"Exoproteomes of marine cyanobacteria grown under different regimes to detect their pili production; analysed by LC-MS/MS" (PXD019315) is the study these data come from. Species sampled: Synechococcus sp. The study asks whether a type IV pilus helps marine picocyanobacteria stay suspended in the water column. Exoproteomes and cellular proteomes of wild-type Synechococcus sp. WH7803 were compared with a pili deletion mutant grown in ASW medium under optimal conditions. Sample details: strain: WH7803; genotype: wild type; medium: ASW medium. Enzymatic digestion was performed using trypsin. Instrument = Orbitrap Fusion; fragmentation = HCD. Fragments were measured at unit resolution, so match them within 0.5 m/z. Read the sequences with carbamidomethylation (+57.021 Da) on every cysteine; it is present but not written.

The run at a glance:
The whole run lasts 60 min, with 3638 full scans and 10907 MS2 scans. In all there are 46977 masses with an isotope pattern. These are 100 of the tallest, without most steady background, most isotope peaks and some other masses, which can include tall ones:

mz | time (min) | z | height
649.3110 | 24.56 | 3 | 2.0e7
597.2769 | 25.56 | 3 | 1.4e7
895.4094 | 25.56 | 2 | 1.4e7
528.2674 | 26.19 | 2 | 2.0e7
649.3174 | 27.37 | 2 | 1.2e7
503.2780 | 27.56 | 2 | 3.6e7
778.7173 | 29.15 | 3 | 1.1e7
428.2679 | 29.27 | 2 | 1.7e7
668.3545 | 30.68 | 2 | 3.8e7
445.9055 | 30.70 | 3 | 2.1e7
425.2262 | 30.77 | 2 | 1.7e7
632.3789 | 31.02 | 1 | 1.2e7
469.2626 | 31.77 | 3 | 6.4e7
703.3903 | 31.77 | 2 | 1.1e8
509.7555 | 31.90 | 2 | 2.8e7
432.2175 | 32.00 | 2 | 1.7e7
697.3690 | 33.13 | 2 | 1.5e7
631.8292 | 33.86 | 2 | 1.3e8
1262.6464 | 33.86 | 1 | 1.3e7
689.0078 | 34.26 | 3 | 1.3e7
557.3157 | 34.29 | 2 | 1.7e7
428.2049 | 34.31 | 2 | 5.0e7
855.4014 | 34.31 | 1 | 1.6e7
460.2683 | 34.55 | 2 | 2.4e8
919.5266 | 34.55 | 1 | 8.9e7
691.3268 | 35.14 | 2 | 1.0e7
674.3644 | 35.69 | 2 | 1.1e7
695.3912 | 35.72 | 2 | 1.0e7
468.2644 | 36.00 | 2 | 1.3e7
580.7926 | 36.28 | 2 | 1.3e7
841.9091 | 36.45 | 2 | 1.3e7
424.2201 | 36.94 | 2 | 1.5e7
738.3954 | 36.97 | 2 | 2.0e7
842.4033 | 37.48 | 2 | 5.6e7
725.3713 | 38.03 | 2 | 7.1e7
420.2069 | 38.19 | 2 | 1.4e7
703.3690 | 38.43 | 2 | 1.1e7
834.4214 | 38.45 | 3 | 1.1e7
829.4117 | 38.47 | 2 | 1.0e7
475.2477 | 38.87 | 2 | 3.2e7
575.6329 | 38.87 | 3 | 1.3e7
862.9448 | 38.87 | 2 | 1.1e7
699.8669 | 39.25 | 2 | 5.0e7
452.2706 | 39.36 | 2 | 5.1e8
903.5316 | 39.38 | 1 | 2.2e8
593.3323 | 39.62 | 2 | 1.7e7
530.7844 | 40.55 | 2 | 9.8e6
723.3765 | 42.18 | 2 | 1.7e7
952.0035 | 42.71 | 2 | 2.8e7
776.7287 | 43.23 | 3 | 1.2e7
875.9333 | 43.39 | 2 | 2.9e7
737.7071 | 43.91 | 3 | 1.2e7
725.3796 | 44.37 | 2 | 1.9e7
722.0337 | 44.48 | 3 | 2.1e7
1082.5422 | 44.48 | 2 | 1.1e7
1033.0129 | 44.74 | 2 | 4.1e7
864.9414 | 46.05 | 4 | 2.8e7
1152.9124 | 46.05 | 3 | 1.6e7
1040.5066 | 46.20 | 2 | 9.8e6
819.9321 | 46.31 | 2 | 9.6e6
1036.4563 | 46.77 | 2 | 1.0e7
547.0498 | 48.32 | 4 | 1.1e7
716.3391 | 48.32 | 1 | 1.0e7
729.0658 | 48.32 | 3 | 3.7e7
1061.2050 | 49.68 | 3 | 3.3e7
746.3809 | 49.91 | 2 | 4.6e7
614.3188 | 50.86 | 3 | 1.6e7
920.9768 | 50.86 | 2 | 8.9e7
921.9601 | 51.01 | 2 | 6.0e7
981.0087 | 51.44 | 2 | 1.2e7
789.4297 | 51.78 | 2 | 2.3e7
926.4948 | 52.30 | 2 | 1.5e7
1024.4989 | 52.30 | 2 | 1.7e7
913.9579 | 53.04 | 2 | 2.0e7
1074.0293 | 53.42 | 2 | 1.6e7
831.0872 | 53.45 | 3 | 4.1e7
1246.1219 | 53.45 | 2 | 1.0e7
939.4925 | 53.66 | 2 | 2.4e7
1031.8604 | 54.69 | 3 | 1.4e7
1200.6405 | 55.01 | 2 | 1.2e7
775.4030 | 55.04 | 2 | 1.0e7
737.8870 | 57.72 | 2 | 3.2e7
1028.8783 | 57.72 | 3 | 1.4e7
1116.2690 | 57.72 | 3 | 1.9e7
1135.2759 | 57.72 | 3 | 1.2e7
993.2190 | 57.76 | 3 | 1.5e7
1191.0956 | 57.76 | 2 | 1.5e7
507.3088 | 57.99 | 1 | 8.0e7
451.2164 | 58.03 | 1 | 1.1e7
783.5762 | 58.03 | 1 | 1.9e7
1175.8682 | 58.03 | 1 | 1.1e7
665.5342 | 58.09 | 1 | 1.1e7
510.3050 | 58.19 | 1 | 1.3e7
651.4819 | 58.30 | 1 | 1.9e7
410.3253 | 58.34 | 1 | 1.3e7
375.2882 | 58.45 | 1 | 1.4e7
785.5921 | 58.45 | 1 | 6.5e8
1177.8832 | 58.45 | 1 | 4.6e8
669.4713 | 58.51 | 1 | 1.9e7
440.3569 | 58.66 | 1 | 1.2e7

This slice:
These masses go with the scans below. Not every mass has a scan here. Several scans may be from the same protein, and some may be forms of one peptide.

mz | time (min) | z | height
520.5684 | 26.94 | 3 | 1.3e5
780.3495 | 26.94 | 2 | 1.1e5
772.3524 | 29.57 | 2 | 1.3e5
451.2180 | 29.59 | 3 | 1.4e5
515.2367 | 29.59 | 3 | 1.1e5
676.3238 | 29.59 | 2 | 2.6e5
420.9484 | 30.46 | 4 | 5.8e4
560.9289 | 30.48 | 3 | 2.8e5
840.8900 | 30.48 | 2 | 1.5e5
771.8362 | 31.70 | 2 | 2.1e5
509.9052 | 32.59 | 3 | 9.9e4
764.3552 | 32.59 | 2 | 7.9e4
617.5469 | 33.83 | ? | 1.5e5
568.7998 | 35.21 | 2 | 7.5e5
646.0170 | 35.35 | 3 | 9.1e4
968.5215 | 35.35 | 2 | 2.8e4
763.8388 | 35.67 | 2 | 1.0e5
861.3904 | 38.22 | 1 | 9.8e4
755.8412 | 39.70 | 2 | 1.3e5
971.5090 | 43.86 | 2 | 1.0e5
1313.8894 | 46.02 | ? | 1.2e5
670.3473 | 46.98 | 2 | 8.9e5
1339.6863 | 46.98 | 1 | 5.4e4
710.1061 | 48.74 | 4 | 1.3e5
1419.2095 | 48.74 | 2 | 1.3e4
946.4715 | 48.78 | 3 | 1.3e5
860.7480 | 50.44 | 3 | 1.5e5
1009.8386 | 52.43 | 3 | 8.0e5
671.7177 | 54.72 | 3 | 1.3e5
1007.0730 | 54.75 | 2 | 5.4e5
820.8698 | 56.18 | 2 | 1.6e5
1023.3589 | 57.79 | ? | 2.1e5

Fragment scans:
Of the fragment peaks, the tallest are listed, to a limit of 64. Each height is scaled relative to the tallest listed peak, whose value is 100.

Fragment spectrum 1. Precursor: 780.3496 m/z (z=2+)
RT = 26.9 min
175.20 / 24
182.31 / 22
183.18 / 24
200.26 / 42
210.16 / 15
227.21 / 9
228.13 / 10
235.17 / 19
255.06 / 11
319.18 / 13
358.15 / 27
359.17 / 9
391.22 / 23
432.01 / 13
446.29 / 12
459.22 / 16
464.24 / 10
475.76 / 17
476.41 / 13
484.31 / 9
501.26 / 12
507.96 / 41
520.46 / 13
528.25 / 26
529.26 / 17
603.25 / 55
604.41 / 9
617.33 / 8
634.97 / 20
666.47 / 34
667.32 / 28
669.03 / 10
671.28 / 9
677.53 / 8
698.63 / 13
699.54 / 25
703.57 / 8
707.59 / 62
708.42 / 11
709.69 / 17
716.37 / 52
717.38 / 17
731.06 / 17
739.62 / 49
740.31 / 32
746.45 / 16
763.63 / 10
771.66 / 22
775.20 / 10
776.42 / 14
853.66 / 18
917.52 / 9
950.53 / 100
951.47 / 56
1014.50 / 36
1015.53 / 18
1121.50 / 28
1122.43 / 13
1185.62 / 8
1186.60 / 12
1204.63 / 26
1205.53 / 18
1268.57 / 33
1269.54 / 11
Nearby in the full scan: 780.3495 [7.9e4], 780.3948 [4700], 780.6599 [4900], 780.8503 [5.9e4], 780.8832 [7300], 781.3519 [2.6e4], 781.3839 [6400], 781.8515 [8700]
Annotated peaks: 175.20 (y1), 200.26 (a2), 210.16 (b2-H2O), 228.13 (b2), 358.15 (b3-NH3), 359.17 (b3-NH3 isotope), 391.22 (y3), 432.01 (b4), 459.22 (y7²⁺), 507.96 (y8²⁺), 520.46 (y4), 528.25 (b5-H2O), 707.59 (y12-H2O²⁺), 716.37 (y12²⁺), 771.66 (precursor-H2O²⁺), 917.52 (y7), 1014.50 (y8), 1015.53 (y8 isotope), 1185.62 (y10)
Interpretation: QVM(+15.99)GNPHIM(+15.99)ESER - 99%
From: Phycobilisome linker polypeptide (C7K08_00720, A0A2P7EIA9, Synechococcus lacustris)

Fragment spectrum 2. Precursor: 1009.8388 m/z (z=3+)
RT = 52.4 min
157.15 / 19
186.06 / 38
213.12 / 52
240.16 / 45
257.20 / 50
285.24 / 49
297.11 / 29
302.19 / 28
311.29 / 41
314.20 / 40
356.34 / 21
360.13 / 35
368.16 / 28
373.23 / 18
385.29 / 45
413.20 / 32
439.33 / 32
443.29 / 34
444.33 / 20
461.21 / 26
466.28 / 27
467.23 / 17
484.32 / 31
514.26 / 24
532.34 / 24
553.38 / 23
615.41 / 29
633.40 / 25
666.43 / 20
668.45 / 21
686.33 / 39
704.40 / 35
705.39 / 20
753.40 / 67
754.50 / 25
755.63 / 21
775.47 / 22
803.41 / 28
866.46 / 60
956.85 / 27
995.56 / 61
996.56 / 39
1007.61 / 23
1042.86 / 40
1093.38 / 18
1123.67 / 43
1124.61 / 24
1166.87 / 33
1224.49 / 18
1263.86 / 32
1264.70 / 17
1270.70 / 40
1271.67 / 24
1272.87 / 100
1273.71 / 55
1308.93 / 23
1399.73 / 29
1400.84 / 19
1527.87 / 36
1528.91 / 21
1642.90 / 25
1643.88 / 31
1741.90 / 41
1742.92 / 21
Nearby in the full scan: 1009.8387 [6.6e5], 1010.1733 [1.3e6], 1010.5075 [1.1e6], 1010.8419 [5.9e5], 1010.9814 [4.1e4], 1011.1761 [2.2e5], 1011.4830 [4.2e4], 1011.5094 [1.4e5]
Annotated peaks: 157.15 (b2), 257.20 (a3), 285.24 (b3), 385.29 (a4), 413.20 (b4), 466.28 (y3), 484.32 (b5), 553.38 (y4 or a6), 666.43 (y5), 668.45 (a7), 753.40 (y6), 754.50 (y6 isotope), 866.46 (y7), 956.85 (y16²⁺), 995.56 (y8), 996.56 (y8 isotope), 1042.86 (y18²⁺), 1093.38 (y19²⁺), 1123.67 (y9), 1124.61 (y9 isotope), 1166.87 (y20²⁺), 1224.49 (y21²⁺), 1270.70 (y10), 1271.67 (y10 isotope), 1272.87 (y22²⁺), 1399.73 (y11), 1400.84 (y11 isotope), 1527.87 (y12), 1528.91 (y12 isotope), 1642.90 (y13), 1643.88 (y13 isotope), 1741.90 (y14), 1742.92 (y14 isotope)
Interpretation: VGQQAPDFTATAVVDQEFKEISLSQYR - 99%

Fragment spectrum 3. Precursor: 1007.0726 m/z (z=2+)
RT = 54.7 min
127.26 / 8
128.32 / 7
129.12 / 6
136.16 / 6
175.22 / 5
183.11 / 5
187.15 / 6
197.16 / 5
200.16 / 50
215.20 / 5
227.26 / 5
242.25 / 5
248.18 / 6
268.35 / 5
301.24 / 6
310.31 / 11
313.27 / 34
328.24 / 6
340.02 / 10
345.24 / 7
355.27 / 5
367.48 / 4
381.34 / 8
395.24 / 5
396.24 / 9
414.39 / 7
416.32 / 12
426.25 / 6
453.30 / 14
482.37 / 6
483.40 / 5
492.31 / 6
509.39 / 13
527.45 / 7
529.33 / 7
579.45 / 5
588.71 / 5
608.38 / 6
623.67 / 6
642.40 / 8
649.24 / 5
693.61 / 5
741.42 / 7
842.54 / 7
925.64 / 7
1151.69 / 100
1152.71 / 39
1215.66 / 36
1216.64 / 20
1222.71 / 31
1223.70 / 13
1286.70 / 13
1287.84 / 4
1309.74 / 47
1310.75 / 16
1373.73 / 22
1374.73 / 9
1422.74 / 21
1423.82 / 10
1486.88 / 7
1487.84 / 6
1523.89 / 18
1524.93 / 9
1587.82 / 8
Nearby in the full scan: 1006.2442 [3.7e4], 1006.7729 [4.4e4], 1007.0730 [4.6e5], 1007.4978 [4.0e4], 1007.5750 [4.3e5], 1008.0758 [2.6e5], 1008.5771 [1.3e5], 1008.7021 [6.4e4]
Annotated peaks: 175.22 (y1), 183.11 (b2-NH3), 200.16 (b2), 313.27 (b3), 328.24 (y3-NH3), 345.24 (y3), 416.32 (y4), 426.25 (b4), 509.39 (b5-H2O), 527.45 (b5), 529.33 (y5), 608.38 (y11²⁺), 642.40 (y6), 741.42 (y7), 842.54 (y8), 1215.66 (y11), 1216.64 (y11 isotope), 1286.70 (y12), 1287.84 (y12 isotope), 1373.73 (y13), 1374.73 (y13 isotope), 1486.88 (y14), 1487.84 (y14 isotope), 1587.82 (y15)
Interpretation: AQLLTLSAPEM(+15.99)TVLLAGLR - 99%

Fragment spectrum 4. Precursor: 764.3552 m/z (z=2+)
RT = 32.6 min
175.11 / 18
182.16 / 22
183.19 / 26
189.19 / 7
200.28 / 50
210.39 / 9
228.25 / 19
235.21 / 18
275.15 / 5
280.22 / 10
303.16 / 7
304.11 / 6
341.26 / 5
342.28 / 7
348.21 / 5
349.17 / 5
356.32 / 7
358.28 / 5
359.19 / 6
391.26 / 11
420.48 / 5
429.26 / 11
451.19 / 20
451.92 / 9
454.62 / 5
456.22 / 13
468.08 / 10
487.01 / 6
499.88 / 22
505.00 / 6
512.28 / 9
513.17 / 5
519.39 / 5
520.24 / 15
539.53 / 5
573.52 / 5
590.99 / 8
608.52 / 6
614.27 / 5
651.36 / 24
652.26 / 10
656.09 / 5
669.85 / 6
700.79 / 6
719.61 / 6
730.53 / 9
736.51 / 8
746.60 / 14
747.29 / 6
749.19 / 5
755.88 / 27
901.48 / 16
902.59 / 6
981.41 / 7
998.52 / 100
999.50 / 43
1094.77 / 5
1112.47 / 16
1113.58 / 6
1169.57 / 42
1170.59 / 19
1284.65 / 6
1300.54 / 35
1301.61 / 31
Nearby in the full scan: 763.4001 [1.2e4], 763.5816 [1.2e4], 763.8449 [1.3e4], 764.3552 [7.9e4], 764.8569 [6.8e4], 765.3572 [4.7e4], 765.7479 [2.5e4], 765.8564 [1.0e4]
Compared with scan 1, this peptide measures about 31.99 Da lighter. Recurring here: scan 1's b2, y1, y3 and y4.
Annotated peaks: 175.11 (y1), 200.28 (a2), 228.25 (b2), 341.26 (b3-H2O), 342.28 (b3-NH3), 359.19 (b3), 391.26 (y3), 451.19 (y7²⁺), 499.88 (y8²⁺), 512.28 (b5-H2O), 520.24 (y4), 651.36 (y5), 652.26 (y5 isotope), 901.48 (y7), 902.59 (y7 isotope), 981.41 (y8-NH3), 998.52 (y8), 999.50 (y8 isotope), 1112.47 (y9), 1113.58 (y9 isotope), 1169.57 (y10), 1170.59 (y10 isotope), 1300.54 (y11), 1301.61 (y11 isotope)
Interpretation: QVMGNPHIMESER - 99%
From: Phycobilisome linker polypeptide (C7K08_00720, A0A2P7EIA9, Synechococcus lacustris)

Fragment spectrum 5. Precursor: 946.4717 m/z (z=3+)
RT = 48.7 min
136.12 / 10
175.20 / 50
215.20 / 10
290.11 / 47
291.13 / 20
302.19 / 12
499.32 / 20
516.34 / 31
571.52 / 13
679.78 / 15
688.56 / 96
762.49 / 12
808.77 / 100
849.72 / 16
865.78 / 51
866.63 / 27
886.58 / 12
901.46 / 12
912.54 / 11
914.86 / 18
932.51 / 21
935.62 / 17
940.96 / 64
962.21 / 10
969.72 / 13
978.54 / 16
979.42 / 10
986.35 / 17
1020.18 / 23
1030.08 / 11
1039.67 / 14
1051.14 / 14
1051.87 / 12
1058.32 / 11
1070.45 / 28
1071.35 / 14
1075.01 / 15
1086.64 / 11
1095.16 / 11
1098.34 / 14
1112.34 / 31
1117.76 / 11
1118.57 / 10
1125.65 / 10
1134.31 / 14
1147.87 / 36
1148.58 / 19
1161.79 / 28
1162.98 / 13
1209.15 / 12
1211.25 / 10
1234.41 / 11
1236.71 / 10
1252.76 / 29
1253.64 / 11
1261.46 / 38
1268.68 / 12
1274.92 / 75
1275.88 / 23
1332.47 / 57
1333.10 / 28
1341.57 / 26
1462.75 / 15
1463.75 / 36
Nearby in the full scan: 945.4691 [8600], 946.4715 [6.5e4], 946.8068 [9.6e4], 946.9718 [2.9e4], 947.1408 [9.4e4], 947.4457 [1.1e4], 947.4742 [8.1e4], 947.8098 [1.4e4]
Annotated peaks: 136.12 (imm Y), 175.20 (y1), 215.20 (a2), 290.11 (y2), 499.32 (y4-NH3), 516.34 (y4), 571.52 (b5), 688.56 (y11²⁺), 762.49 (y6), 808.77 (y20³⁺), 865.78 (y22³⁺), 901.46 (b8), 912.54 (y15²⁺), 940.96 (precursor-H2O³⁺), 978.54 (y8), 979.42 (y8 isotope), 1070.45 (y18²⁺), 1112.34 (b19²⁺), 1134.31 (y19²⁺), 1161.79 (b20²⁺), 1274.92 (b22²⁺), 1332.47 (b23²⁺), 1462.75 (b13)
Interpretation: LEGDRQTTLGYIDQLRESFVPEDR - 99%

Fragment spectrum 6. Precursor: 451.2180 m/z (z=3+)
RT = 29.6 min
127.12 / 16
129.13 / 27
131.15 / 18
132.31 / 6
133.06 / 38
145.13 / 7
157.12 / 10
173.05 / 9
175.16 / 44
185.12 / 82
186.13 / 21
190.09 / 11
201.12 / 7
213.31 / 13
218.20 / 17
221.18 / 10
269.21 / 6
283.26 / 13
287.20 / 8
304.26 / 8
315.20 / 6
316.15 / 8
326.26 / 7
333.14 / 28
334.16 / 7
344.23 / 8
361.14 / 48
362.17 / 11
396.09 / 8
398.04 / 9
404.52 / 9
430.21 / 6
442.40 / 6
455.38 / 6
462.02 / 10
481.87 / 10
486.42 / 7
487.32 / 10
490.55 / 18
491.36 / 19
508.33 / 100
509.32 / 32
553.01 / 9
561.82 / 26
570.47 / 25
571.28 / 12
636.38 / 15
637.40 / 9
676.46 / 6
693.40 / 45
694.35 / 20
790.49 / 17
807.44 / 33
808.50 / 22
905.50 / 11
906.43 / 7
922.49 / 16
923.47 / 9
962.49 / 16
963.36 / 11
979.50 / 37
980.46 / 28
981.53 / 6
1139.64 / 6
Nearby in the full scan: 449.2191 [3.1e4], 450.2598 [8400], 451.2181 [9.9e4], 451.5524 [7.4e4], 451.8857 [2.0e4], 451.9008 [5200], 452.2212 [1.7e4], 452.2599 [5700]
Annotated peaks: 157.12 (y1-H2O), 175.16 (y1), 185.12 (a2), 213.31 (b2), 287.20 (y2-NH3), 304.26 (y2), 344.23 (y3-NH3), 361.14 (y3), 362.17 (y3 isotope), 404.52 (y7²⁺), 430.21 (b4), 462.02 (y8²⁺), 487.32 (b9-H2O²⁺), 490.55 (y9²⁺), 491.36 (y4-NH3), 508.33 (y4), 509.32 (y4 isotope), 570.47 (y10²⁺), 636.38 (y5), 676.46 (y6-NH3), 693.40 (y6), 694.35 (y6 isotope), 807.44 (y7), 808.50 (y7 isotope), 922.49 (y8), 923.47 (y8 isotope), 962.49 (y9-NH3), 963.36 (y9-NH3 isotope), 979.50 (y9), 980.46 (y9 isotope), 1139.64 (y10)
Interpretation: VLCGDNGKFGER - 99%
From: Aminotransferase (C7K08_02320, A0A2P7EH00, Synechococcus lacustris)

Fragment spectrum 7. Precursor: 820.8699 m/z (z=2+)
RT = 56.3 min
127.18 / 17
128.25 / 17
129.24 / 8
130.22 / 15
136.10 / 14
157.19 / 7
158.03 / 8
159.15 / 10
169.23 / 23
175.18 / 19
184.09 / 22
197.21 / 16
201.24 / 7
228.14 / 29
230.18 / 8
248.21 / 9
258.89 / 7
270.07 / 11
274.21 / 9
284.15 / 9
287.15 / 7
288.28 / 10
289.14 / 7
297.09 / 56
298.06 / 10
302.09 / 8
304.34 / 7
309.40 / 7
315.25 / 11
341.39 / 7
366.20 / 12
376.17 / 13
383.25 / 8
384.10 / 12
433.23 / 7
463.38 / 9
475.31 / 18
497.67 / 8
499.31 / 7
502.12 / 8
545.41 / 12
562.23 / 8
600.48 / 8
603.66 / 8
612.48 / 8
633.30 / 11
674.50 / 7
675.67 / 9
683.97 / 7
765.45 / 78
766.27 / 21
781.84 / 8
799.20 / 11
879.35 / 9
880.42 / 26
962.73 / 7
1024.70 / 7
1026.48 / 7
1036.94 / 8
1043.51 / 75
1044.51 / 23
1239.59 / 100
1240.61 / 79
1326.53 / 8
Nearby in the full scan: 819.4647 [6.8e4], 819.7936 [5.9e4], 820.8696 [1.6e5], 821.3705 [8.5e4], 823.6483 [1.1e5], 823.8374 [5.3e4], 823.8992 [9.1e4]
Annotated peaks: 136.10 (imm Y), 157.19 (y1-H2O), 159.15 (imm W), 175.18 (y1), 228.14 (b2), 297.09 (b3-H2O), 304.34 (y2), 315.25 (b3), 384.10 (b4-H2O), 499.31 (b5), 562.23 (y4-NH3), 765.45 (y5), 766.27 (y5 isotope), 880.42 (y6), 1026.48 (y7-NH3), 1043.51 (y7), 1239.59 (y9), 1240.61 (y9 isotope), 1326.53 (y10)
Interpretation: (+42.01)-ANSSPVYDWFQER - 99%

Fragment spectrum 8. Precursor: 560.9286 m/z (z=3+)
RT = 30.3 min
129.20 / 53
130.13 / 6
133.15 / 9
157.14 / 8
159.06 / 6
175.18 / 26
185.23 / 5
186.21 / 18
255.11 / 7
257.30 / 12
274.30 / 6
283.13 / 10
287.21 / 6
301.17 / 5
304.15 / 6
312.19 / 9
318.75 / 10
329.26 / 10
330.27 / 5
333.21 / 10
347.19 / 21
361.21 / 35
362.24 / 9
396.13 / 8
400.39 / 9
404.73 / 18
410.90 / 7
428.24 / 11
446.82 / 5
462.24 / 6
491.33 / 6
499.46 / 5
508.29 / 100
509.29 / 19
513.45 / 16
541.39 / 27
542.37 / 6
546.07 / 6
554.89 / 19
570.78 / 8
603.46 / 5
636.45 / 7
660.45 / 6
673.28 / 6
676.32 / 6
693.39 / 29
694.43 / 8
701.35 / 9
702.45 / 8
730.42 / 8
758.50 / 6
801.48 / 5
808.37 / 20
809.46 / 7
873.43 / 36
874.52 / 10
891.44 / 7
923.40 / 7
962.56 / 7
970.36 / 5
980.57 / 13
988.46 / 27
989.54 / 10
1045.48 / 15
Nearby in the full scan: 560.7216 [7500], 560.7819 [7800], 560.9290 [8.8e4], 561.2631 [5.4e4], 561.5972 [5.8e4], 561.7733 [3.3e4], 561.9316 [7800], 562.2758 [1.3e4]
Compared with scan 6, the neutral mass is about 329.13 Da heavier. The peaks in common include scan 6's y2, y3, y4, y5, y6, y7²⁺, y8²⁺ and y10²⁺.
Annotated peaks: 157.14 (y1-H2O), 175.18 (y1), 287.21 (y2-NH3), 301.17 (a3), 304.15 (y2), 312.19 (b3-NH3), 318.75 (y5²⁺), 329.26 (b3), 347.19 (y6²⁺), 361.21 (y3), 362.24 (y3 isotope), 404.73 (y7²⁺), 428.24 (b4), 462.24 (y8²⁺), 508.29 (y4), 509.29 (y4 isotope), 541.39 (b5), 542.37 (b5 isotope), 570.78 (y10²⁺), 636.45 (y5), 693.39 (y6), 694.43 (y6 isotope), 701.35 (b6), 758.50 (b7), 808.37 (y7), 809.46 (y7 isotope), 873.43 (b8), 874.52 (b8 isotope), 923.40 (y8), 980.57 (y9), 988.46 (b9), 989.54 (b9 isotope), 1045.48 (b10)
Interpretation: GDRVLCGDN(+0.98)GKFGER - 99%
From: Aminotransferase (C7K08_02320, A0A2P7EH00, Synechococcus lacustris)

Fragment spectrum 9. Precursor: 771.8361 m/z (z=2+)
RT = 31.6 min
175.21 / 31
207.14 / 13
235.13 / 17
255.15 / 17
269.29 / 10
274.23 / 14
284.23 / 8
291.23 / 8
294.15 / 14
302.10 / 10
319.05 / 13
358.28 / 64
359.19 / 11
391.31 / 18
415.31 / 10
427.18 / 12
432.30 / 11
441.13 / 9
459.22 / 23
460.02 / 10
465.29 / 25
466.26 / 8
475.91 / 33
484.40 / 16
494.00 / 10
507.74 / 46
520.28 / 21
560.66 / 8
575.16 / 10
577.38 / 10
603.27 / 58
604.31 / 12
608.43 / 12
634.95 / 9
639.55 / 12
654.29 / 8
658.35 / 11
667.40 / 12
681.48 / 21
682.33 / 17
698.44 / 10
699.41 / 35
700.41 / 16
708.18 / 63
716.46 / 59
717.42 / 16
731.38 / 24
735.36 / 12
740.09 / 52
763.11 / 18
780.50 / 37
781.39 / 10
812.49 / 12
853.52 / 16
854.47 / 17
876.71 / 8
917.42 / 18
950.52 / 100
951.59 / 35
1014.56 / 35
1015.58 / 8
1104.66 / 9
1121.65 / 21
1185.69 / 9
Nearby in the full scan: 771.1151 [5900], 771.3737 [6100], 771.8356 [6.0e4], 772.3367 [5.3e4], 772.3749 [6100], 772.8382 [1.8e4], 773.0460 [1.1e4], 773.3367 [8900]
Compared with scan 1, the neutral mass is about 17.03 Da lighter. Shared peaks include that scan's y1, y3, y4, y7, y8, y8²⁺, y10 and y12²⁺. Shifted by that mass: that scan's b4 to 415.31.
Annotated peaks: 175.21 (y1), 358.28 (b3), 359.19 (b3 isotope), 391.31 (y3), 415.31 (b4), 507.74 (y8²⁺), 520.28 (y4), 667.40 (y5), 716.46 (y12²⁺), 735.36 (a7), 763.11 (precursor-H2O²⁺), 780.50 (y6), 781.39 (y6 isotope), 917.42 (y7), 1014.56 (y8), 1015.58 (y8 isotope), 1185.69 (y10)
Interpretation: (-17.03)-QVM(+15.99)GNPHIM(+15.99)ESER - 99%
From: Phycobilisome linker polypeptide (C7K08_00720, A0A2P7EIA9, Synechococcus lacustris)

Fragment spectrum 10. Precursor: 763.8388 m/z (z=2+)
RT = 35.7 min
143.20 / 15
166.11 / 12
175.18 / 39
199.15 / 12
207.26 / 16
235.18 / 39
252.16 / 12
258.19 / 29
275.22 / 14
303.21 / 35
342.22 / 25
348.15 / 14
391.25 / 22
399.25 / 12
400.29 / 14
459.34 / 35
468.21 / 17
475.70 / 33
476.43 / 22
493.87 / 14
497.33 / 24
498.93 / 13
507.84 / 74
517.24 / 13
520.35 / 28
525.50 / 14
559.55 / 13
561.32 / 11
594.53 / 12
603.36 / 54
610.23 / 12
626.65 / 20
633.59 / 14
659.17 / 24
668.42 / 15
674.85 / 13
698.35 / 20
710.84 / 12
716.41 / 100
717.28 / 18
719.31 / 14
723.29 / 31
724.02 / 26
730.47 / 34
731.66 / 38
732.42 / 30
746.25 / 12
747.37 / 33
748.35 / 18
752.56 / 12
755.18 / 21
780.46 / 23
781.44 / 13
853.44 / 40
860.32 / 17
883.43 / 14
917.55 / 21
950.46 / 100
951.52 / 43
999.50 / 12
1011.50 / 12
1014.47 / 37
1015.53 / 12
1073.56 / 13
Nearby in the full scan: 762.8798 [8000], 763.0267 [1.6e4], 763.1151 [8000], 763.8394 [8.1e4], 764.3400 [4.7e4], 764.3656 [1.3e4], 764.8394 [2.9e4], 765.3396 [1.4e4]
Against scan 9, this peptide measures about 15.99 Da lighter. Shared peaks include that scan's y1, y3, y4, y6, y7, y8 and y8²⁺. Shifted by that mass: that scan's b3 to 342.22, b4 to 399.25.
Annotated peaks: 175.18 (y1), 342.22 (b3), 391.25 (y3), 399.25 (b4), 459.34 (y7²⁺), 507.84 (y8²⁺), 520.35 (y4), 610.23 (b6), 747.37 (b7), 748.35 (b7 isotope), 755.18 (precursor-H2O²⁺), 780.46 (y6), 781.44 (y6 isotope), 860.32 (b8), 917.55 (y7), 1014.47 (y8), 1015.53 (y8 isotope)
Interpretation: (-17.03)-QVMGNPHIM(+15.99)ESER - 99%
From: Phycobilisome linker polypeptide (C7K08_00720, A0A2P7EIA9, Synechococcus lacustris)

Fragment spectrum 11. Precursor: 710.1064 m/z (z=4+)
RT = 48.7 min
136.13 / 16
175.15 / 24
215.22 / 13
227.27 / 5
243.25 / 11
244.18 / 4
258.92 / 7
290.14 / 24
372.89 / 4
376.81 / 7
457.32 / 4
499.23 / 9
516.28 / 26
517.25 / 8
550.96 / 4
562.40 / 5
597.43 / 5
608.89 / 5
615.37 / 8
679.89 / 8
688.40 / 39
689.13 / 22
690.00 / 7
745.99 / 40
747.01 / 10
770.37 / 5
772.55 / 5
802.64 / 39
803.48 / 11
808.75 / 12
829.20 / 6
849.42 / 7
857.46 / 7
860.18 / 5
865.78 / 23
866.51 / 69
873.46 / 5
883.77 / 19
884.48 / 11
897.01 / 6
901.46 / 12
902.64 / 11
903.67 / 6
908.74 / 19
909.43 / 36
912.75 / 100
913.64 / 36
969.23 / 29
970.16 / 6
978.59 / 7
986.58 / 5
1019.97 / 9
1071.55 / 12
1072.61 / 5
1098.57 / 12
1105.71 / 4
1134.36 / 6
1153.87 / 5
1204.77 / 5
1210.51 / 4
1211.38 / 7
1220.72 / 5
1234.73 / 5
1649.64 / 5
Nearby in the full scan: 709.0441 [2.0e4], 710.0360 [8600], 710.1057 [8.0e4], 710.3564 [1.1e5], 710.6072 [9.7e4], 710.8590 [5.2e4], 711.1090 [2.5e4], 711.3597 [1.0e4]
Same neutral mass as scan 5, at another charge and at about the same time. Shared peaks include scan 5's y2, y4, y8, y11²⁺, y15²⁺, y19²⁺, y20³⁺ and y22³⁺.
Annotated peaks: 136.13 (imm Y), 175.15 (y1), 215.22 (a2), 243.25 (b2), 290.14 (y2), 499.23 (y4-NH3), 516.28 (y4), 517.25 (y4 isotope), 597.43 (y5-H2O), 615.37 (y5), 688.40 (y11²⁺), 745.99 (y12²⁺), 802.64 (y13²⁺), 808.75 (y20³⁺), 849.42 (y7), 865.78 (y22³⁺), 873.46 (a8), 883.77 (y14²⁺), 901.46 (b8), 908.74 (y23³⁺), 912.75 (y15²⁺), 969.23 (y16²⁺), 978.59 (y8), 1019.97 (y17²⁺), 1071.55 (b10), 1072.61 (b10 isotope), 1134.36 (y19²⁺), 1234.73 (b11)
Interpretation: LEGDRQTTLGYIDQLRESFVPEDR - 99%

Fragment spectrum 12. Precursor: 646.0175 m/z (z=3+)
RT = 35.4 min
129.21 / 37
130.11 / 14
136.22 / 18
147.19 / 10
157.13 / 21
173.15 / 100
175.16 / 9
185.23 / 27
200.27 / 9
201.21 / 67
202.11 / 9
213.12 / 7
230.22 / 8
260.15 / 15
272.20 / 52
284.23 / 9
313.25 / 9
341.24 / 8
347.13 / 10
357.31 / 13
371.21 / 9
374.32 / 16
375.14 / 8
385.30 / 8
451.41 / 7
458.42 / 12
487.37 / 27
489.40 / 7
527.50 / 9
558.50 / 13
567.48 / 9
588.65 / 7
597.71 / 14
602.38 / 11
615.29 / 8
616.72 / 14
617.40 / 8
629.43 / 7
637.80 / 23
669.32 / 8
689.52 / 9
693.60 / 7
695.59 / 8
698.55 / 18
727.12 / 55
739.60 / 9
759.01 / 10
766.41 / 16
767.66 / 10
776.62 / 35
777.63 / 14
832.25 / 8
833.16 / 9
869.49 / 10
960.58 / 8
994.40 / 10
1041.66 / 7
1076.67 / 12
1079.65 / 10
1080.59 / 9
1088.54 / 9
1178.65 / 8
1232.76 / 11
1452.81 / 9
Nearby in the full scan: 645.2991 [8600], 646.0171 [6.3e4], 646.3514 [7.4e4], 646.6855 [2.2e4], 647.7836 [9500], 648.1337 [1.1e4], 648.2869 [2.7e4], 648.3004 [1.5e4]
Annotated peaks: 129.21 (y1-H2O), 136.22 (imm Y), 147.19 (y1), 173.15 (a2), 201.21 (b2), 260.15 (y2), 272.20 (b3), 357.31 (y3-NH3 or a4), 374.32 (y3), 385.30 (b4), 487.37 (y4), 558.50 (y5), 588.65 (y11²⁺), 597.71 (b18³⁺), 616.72 (y12²⁺), 689.52 (y13-H2O²⁺), 695.59 (y6), 698.55 (y13²⁺), 727.12 (y14²⁺), 766.41 (y7), 776.62 (y15²⁺), 833.16 (y16²⁺), 960.58 (y9), 1088.54 (y10), 1232.76 (y12), 1452.81 (y14)
Interpretation: TVAIVGYGSQGHAHALNLK - 99%

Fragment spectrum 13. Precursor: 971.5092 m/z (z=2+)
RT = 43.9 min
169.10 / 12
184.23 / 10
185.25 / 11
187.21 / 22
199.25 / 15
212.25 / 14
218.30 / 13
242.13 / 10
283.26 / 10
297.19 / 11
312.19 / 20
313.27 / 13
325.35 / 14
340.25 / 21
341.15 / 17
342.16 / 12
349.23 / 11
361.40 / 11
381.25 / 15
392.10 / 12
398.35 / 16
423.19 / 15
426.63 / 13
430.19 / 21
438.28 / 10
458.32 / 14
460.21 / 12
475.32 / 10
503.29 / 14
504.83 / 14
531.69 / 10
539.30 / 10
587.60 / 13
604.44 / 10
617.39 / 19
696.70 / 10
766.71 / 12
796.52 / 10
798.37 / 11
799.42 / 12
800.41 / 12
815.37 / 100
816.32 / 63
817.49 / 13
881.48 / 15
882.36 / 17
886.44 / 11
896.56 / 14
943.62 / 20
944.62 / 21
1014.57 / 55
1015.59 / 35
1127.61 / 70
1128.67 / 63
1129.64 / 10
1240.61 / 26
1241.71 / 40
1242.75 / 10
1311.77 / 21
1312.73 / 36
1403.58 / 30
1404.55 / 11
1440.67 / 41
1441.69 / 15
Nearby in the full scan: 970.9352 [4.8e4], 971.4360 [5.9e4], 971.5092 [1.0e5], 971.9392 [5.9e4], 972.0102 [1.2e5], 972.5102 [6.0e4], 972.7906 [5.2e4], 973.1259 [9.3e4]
Annotated peaks: 312.19 (a5), 340.25 (b5), 475.32 (a6), 503.29 (b6), 798.37 (b9-NH3 or y8-NH3), 815.37 (y8 or b9), 943.62 (y9), 1014.57 (y10), 1015.59 (y10 isotope), 1127.61 (y11), 1128.67 (y11 isotope), 1240.61 (y12), 1311.77 (y13 or b14)
Interpretation: GGGPAYQAILAQPSGTLQGR - 90%

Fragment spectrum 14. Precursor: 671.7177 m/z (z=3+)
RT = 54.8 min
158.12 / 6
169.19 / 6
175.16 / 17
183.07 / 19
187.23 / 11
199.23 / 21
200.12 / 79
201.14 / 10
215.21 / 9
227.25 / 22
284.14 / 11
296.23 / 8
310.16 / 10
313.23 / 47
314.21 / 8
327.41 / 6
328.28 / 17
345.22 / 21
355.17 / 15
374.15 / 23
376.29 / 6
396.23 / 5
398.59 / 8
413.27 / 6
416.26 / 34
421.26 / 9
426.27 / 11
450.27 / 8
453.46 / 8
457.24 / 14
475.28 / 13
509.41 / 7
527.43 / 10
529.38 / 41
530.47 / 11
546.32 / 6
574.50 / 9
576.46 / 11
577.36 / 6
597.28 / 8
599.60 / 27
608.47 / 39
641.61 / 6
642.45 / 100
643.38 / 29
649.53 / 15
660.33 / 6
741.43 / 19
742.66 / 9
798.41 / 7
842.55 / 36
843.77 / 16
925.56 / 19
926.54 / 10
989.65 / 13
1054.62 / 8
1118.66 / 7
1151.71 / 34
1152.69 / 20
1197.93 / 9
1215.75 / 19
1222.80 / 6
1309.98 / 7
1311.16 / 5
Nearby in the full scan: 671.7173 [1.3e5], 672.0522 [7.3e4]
Same neutral mass as scan 3, at another charge and at about the same time. Recurring here: scan 3's y3, y4, y5, y6, y7, y8, y11 and y11²⁺.
Annotated peaks: 158.12 (y1-NH3), 175.16 (y1), 183.07 (b2-NH3), 200.12 (b2), 296.23 (b3-NH3), 313.23 (b3), 328.28 (y3-NH3), 345.22 (y3), 416.26 (y4), 426.27 (b4), 509.41 (b5-H2O), 527.43 (b5), 529.38 (y5), 530.47 (y5 isotope), 608.47 (y11²⁺), 642.45 (y6), 643.38 (y6 isotope), 741.43 (y7), 798.41 (b8), 842.55 (y8), 989.65 (y9), 1118.66 (y10), 1215.75 (y11)
Interpretation: AQLLTLSAPEM(+15.99)TVLLAGLR - 99%

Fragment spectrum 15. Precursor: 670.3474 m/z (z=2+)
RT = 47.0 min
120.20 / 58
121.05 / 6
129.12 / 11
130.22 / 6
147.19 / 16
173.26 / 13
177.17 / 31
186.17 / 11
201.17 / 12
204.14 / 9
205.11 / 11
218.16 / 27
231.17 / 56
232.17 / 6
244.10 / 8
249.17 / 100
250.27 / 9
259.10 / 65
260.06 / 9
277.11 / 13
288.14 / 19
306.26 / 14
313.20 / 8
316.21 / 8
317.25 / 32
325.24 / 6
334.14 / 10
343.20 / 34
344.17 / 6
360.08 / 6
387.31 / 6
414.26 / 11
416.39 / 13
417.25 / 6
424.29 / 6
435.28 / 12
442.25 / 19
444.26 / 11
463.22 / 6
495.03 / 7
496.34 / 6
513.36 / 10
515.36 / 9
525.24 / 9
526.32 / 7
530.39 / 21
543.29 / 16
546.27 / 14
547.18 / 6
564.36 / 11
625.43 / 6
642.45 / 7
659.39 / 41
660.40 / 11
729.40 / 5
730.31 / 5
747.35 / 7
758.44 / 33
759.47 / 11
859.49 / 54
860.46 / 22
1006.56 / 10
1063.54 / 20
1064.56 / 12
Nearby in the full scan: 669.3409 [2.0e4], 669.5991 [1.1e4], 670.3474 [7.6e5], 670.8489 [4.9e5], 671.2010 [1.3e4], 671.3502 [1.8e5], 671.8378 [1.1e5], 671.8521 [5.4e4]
Annotated peaks: 120.20 (imm F), 129.12 (y1-H2O), 147.19 (y1), 201.17 (y2-NH3), 218.16 (y2), 249.17 (a2), 259.10 (b2-H2O), 277.11 (b2), 306.26 (a3), 316.21 (b3-H2O), 317.25 (y3), 334.14 (b3), 416.39 (y4), 463.22 (b4-H2O), 513.36 (y5-NH3), 530.39 (y5), 564.36 (b5-H2O), 642.45 (y6-NH3), 659.39 (y6), 660.40 (y6 isotope), 758.44 (y7), 759.47 (y7 isotope), 859.49 (y8), 860.46 (y8 isotope), 1006.56 (y9), 1063.54 (y10), 1064.56 (y10 isotope)
Interpretation: EFGFTVENVVAK - 99%
From: Transketolase (tkt, A0A2P7EFG3, Synechococcus lacustris)

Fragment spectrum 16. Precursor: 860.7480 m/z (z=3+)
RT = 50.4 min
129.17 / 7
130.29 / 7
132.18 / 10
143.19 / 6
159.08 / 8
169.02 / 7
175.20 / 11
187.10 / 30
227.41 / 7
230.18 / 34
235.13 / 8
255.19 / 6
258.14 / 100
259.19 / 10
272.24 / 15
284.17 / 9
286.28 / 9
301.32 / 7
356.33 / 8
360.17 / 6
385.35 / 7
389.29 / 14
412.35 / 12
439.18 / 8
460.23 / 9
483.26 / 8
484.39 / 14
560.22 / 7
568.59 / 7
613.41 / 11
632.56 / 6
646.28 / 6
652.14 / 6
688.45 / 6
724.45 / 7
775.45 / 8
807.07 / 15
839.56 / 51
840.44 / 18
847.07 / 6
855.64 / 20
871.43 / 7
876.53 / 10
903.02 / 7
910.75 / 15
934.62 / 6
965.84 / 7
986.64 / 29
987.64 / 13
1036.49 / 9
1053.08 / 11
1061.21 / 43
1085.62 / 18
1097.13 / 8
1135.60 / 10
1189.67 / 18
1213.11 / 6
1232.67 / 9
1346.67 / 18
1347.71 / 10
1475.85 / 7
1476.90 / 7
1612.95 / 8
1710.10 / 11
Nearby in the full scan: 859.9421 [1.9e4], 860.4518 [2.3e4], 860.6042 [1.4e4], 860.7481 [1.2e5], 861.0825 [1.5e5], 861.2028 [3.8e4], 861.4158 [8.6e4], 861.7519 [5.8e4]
Annotated peaks: 159.08 (imm W), 175.20 (y1), 230.18 (a2), 255.19 (y2-NH3), 258.14 (b2), 272.24 (y2), 385.35 (y3), 389.29 (b3), 460.23 (b4), 484.39 (y4), 613.41 (y5), 724.45 (y6-H2O), 775.45 (y20³⁺), 807.07 (y13²⁺), 839.56 (y7), 840.44 (y7 isotope), 855.64 (y14²⁺), 986.64 (y8), 987.64 (y8 isotope), 1061.21 (y18²⁺), 1085.62 (y9), 1232.67 (y10), 1346.67 (y11), 1347.71 (y11 isotope), 1475.85 (y12), 1476.90 (y12 isotope), 1612.95 (y13)
Interpretation: AWMAPADQPHENFVFPEEVLPR - 99%

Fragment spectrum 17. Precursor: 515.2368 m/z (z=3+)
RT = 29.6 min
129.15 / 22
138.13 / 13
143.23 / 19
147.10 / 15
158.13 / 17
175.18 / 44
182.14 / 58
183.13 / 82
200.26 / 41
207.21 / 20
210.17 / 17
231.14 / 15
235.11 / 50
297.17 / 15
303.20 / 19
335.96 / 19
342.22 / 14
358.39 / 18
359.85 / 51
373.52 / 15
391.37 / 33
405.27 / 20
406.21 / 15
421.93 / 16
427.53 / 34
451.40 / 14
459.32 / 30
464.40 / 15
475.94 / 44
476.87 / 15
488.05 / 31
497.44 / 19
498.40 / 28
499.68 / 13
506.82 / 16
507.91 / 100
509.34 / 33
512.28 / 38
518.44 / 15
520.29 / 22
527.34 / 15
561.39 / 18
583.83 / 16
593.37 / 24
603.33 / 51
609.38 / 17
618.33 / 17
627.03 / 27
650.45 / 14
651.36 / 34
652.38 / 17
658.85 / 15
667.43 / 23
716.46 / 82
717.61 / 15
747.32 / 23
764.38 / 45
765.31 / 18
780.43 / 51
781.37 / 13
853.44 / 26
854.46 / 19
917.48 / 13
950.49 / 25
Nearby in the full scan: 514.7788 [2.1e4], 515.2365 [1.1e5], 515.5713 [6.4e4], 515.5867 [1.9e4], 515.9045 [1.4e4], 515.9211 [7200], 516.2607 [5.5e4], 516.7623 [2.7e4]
Compared with scan 1, the neutral mass is about 16.00 Da lighter. Recurring here: scan 1's y1, y3, y4, y7, y7²⁺ and y8²⁺.
Annotated peaks: 158.13 (y1-NH3), 175.18 (y1), 200.26 (a2), 210.17 (b2-H2O), 342.22 (b3-NH3), 391.37 (y3), 459.32 (y7²⁺), 507.91 (y8²⁺), 509.34 (precursor-H2O³⁺), 520.29 (y4), 593.37 (y10²⁺), 609.38 (b6-H2O), 658.85 (y11²⁺), 667.43 (y5), 764.38 (b7), 765.31 (b7 isotope), 780.43 (y6), 781.37 (y6 isotope), 917.48 (y7)
Interpretation: QVMGNPHIM(+15.99)ESER - 98%
From: Phycobilisome linker polypeptide (C7K08_00720, A0A2P7EIA9, Synechococcus lacustris)

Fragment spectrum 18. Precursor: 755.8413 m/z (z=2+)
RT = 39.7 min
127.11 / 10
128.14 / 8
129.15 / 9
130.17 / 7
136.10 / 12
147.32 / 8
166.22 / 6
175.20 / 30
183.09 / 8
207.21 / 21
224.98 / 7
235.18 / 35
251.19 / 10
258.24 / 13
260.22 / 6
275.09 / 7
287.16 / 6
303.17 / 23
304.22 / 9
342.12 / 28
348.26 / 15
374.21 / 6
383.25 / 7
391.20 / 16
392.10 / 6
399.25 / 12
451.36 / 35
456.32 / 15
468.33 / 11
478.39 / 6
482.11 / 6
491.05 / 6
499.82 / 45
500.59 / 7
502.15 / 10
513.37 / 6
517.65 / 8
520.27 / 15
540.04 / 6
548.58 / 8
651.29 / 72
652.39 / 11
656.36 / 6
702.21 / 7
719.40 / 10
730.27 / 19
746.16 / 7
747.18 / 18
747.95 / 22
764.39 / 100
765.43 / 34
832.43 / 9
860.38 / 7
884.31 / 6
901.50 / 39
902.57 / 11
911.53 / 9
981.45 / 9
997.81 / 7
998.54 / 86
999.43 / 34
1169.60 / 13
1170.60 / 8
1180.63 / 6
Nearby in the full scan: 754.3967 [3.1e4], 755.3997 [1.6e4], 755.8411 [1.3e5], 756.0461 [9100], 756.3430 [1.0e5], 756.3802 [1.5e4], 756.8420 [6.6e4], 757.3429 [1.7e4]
Compared with scan 10, the neutral mass is about 15.99 Da lighter. Shared peaks include that scan's b3, b4, b8, y1, y3 and y4. Moved by the same mass, divided by the ion's charge: that scan's y6 to 764.39, y7 to 901.50, y7²⁺ to 451.36, y8 to 998.54, y8²⁺ to 499.82.
Annotated peaks: 175.20 (y1), 183.09 (a2), 287.16 (y2-NH3), 304.22 (y2), 342.12 (b3), 391.20 (y3), 399.25 (b4), 451.36 (y7²⁺), 499.82 (y8²⁺), 513.37 (b5), 520.27 (y4), 651.29 (y5), 652.39 (y5 isotope), 719.40 (a7), 730.27 (b7-NH3), 764.39 (y6), 765.43 (y6 isotope), 832.43 (a8), 860.38 (b8), 901.50 (y7), 902.57 (y7 isotope), 981.45 (y8-NH3), 998.54 (y8), 999.43 (y8 isotope), 1169.60 (y10), 1170.60 (y10 isotope)
Interpretation: (-17.03)-QVMGNPHIMESER - 99%
From: Phycobilisome linker polypeptide (C7K08_00720, A0A2P7EIA9, Synechococcus lacustris)

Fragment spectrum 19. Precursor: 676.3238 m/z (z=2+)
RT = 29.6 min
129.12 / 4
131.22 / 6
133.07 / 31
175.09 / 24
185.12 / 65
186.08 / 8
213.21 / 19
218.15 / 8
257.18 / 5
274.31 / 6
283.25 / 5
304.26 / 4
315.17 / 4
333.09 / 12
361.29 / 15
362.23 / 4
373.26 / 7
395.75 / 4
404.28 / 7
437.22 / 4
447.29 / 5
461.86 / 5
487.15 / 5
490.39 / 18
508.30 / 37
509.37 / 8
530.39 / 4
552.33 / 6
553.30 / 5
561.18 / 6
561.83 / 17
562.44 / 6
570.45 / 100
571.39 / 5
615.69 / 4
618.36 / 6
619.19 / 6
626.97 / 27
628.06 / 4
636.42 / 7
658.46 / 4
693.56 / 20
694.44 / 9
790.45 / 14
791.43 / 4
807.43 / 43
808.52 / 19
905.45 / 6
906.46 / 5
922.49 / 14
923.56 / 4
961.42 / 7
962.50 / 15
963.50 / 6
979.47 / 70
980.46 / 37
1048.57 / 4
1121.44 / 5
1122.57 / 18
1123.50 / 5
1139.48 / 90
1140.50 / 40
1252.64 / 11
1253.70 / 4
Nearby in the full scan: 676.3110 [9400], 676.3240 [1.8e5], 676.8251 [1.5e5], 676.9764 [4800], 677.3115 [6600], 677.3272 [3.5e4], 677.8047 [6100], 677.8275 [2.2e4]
Same neutral mass as scan 6, in a different charge state and at about the same time. The peaks in common include scan 6's y7, y7²⁺, y8, y8²⁺, y9, y9²⁺, y10 and y10²⁺.
Annotated peaks: 175.09 (y1), 185.12 (a2), 213.21 (b2), 304.26 (y2), 361.29 (y3), 362.23 (y3 isotope), 373.26 (b3), 404.28 (y7²⁺), 461.86 (y8²⁺), 490.39 (y9²⁺), 508.30 (y4), 509.37 (y4 isotope), 570.45 (y10²⁺), 618.36 (y5-H2O), 626.97 (y11²⁺), 636.42 (y5), 693.56 (y6), 694.44 (y6 isotope), 790.45 (y7-NH3), 791.43 (y7-NH3 isotope), 807.43 (y7), 808.52 (y7 isotope), 905.45 (y8-NH3), 922.49 (y8), 923.56 (y8 isotope), 961.42 (y9-H2O), 962.50 (y9-NH3), 979.47 (y9), 980.46 (y9 isotope), 1048.57 (b10), 1121.44 (y10-H2O), 1122.57 (y10-NH3), 1123.50 (y10-NH3 isotope), 1139.48 (y10), 1140.50 (y10 isotope), 1252.64 (y11), 1253.70 (y11 isotope)
Interpretation: VLCGDNGKFGER - 99%
From: Aminotransferase (C7K08_02320, A0A2P7EH00, Synechococcus lacustris)

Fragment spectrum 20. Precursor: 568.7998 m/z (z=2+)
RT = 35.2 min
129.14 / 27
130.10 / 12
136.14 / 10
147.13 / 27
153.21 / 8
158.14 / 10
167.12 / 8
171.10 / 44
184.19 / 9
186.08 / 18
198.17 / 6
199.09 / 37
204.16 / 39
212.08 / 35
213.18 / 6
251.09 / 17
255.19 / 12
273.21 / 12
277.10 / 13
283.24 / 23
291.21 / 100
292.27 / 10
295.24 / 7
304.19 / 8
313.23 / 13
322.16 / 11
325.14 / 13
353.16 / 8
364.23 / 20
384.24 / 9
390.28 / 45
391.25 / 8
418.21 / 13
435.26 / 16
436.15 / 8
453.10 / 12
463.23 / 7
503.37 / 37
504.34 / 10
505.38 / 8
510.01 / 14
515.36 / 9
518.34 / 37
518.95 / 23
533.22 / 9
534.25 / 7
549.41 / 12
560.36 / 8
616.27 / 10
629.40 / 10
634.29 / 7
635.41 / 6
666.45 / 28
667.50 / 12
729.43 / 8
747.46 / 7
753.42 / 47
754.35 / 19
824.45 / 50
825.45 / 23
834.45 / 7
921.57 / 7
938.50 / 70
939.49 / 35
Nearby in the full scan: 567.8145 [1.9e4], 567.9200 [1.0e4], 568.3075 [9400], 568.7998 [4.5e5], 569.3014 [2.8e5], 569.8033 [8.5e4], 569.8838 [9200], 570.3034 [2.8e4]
Annotated peaks: 129.14 (y1-H2O), 136.14 (imm Y), 147.13 (y1), 171.10 (a2), 186.08 (y2-H2O), 199.09 (b2), 204.16 (y2), 273.21 (y3-H2O), 291.21 (y3), 295.24 (b3-H2O), 313.23 (b3), 384.24 (b4), 390.28 (y4), 391.25 (y4 isotope), 503.37 (y5), 504.34 (y5 isotope), 518.34 (y10²⁺), 616.27 (b6-H2O), 634.29 (b6), 666.45 (y6), 667.50 (y6 isotope), 729.43 (b7-H2O), 747.46 (b7), 753.42 (y7), 754.35 (y7 isotope), 824.45 (y8), 825.45 (y8 isotope), 921.57 (y9-NH3), 938.50 (y9), 939.49 (y9 isotope)
Interpretation: TPNASYLVSGK - 99%
From: Phycobilisome linker polypeptide (C7K08_00720, A0A2P7EIA9, Synechococcus lacustris)

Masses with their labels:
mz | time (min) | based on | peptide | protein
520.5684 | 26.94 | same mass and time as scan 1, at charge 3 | QVM(+15.99)GNPHIM(+15.99)ESER | Phycobilisome linker polypeptide (A0A2P7EIA9)
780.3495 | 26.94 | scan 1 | QVM(+15.99)GNPHIM(+15.99)ESER | Phycobilisome linker polypeptide (A0A2P7EIA9)
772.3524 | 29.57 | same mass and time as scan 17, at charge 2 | QVMGNPHIM(+15.99)ESER | Phycobilisome linker polypeptide (A0A2P7EIA9)
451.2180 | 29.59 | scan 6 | VLCGDNGKFGER | Aminotransferase (A0A2P7EH00)
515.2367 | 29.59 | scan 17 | QVMGNPHIM(+15.99)ESER | Phycobilisome linker polypeptide (A0A2P7EIA9)
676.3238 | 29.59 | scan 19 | VLCGDNGKFGER | Aminotransferase (A0A2P7EH00)
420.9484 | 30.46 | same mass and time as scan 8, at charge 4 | GDRVLCGDN(+0.98)GKFGER | Aminotransferase (A0A2P7EH00)
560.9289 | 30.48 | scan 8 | GDRVLCGDN(+0.98)GKFGER | Aminotransferase (A0A2P7EH00)
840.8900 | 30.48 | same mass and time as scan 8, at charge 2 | GDRVLCGDN(+0.98)GKFGER | Aminotransferase (A0A2P7EH00)
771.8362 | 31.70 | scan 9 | (-17.03)-QVM(+15.99)GNPHIM(+15.99)ESER | Phycobilisome linker polypeptide (A0A2P7EIA9)
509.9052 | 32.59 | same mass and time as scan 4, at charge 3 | QVMGNPHIMESER | Phycobilisome linker polypeptide (A0A2P7EIA9)
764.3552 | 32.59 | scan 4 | QVMGNPHIMESER | Phycobilisome linker polypeptide (A0A2P7EIA9)
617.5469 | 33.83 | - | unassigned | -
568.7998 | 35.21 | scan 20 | TPNASYLVSGK | Phycobilisome linker polypeptide (A0A2P7EIA9)
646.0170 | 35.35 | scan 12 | TVAIVGYGSQGHAHALNLK | -
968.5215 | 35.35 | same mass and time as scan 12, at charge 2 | TVAIVGYGSQGHAHALNLK | -
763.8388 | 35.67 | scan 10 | (-17.03)-QVMGNPHIM(+15.99)ESER | Phycobilisome linker polypeptide (A0A2P7EIA9)
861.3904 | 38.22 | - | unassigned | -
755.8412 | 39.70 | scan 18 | (-17.03)-QVMGNPHIMESER | Phycobilisome linker polypeptide (A0A2P7EIA9)
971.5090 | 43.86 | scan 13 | GGGPAYQAILAQPSGTLQGR | -
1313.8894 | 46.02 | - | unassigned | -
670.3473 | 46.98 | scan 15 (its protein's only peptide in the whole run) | EFGFTVENVVAK | tkt (rests on one peptide)
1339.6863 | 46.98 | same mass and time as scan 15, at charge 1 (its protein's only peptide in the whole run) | EFGFTVENVVAK | tkt (rests on one peptide)
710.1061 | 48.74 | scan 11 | LEGDRQTTLGYIDQLRESFVPEDR | -
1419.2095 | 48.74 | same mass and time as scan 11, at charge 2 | LEGDRQTTLGYIDQLRESFVPEDR | -
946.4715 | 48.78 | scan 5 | LEGDRQTTLGYIDQLRESFVPEDR | -
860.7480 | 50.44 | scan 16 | AWMAPADQPHENFVFPEEVLPR | -
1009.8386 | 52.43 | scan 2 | VGQQAPDFTATAVVDQEFKEISLSQYR | -
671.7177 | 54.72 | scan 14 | AQLLTLSAPEM(+15.99)TVLLAGLR | -
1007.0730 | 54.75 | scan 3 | AQLLTLSAPEM(+15.99)TVLLAGLR | -
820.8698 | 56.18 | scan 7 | (+42.01)-ANSSPVYDWFQER | -
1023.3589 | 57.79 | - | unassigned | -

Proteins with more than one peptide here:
- Scans 1, 4, 9, 10, 17, 18 and 20: 2 peptides of Phycobilisome linker polypeptide (C7K08_00720, A0A2P7EIA9, Synechococcus lacustris). These scans cover residues 309-321 and 505-515 of its 538 residues.
- Scans 6, 8 and 19: 2 peptides of Aminotransferase (C7K08_02320, A0A2P7EH00, Synechococcus lacustris). These scans cover residues 78-92 of its 384 residues.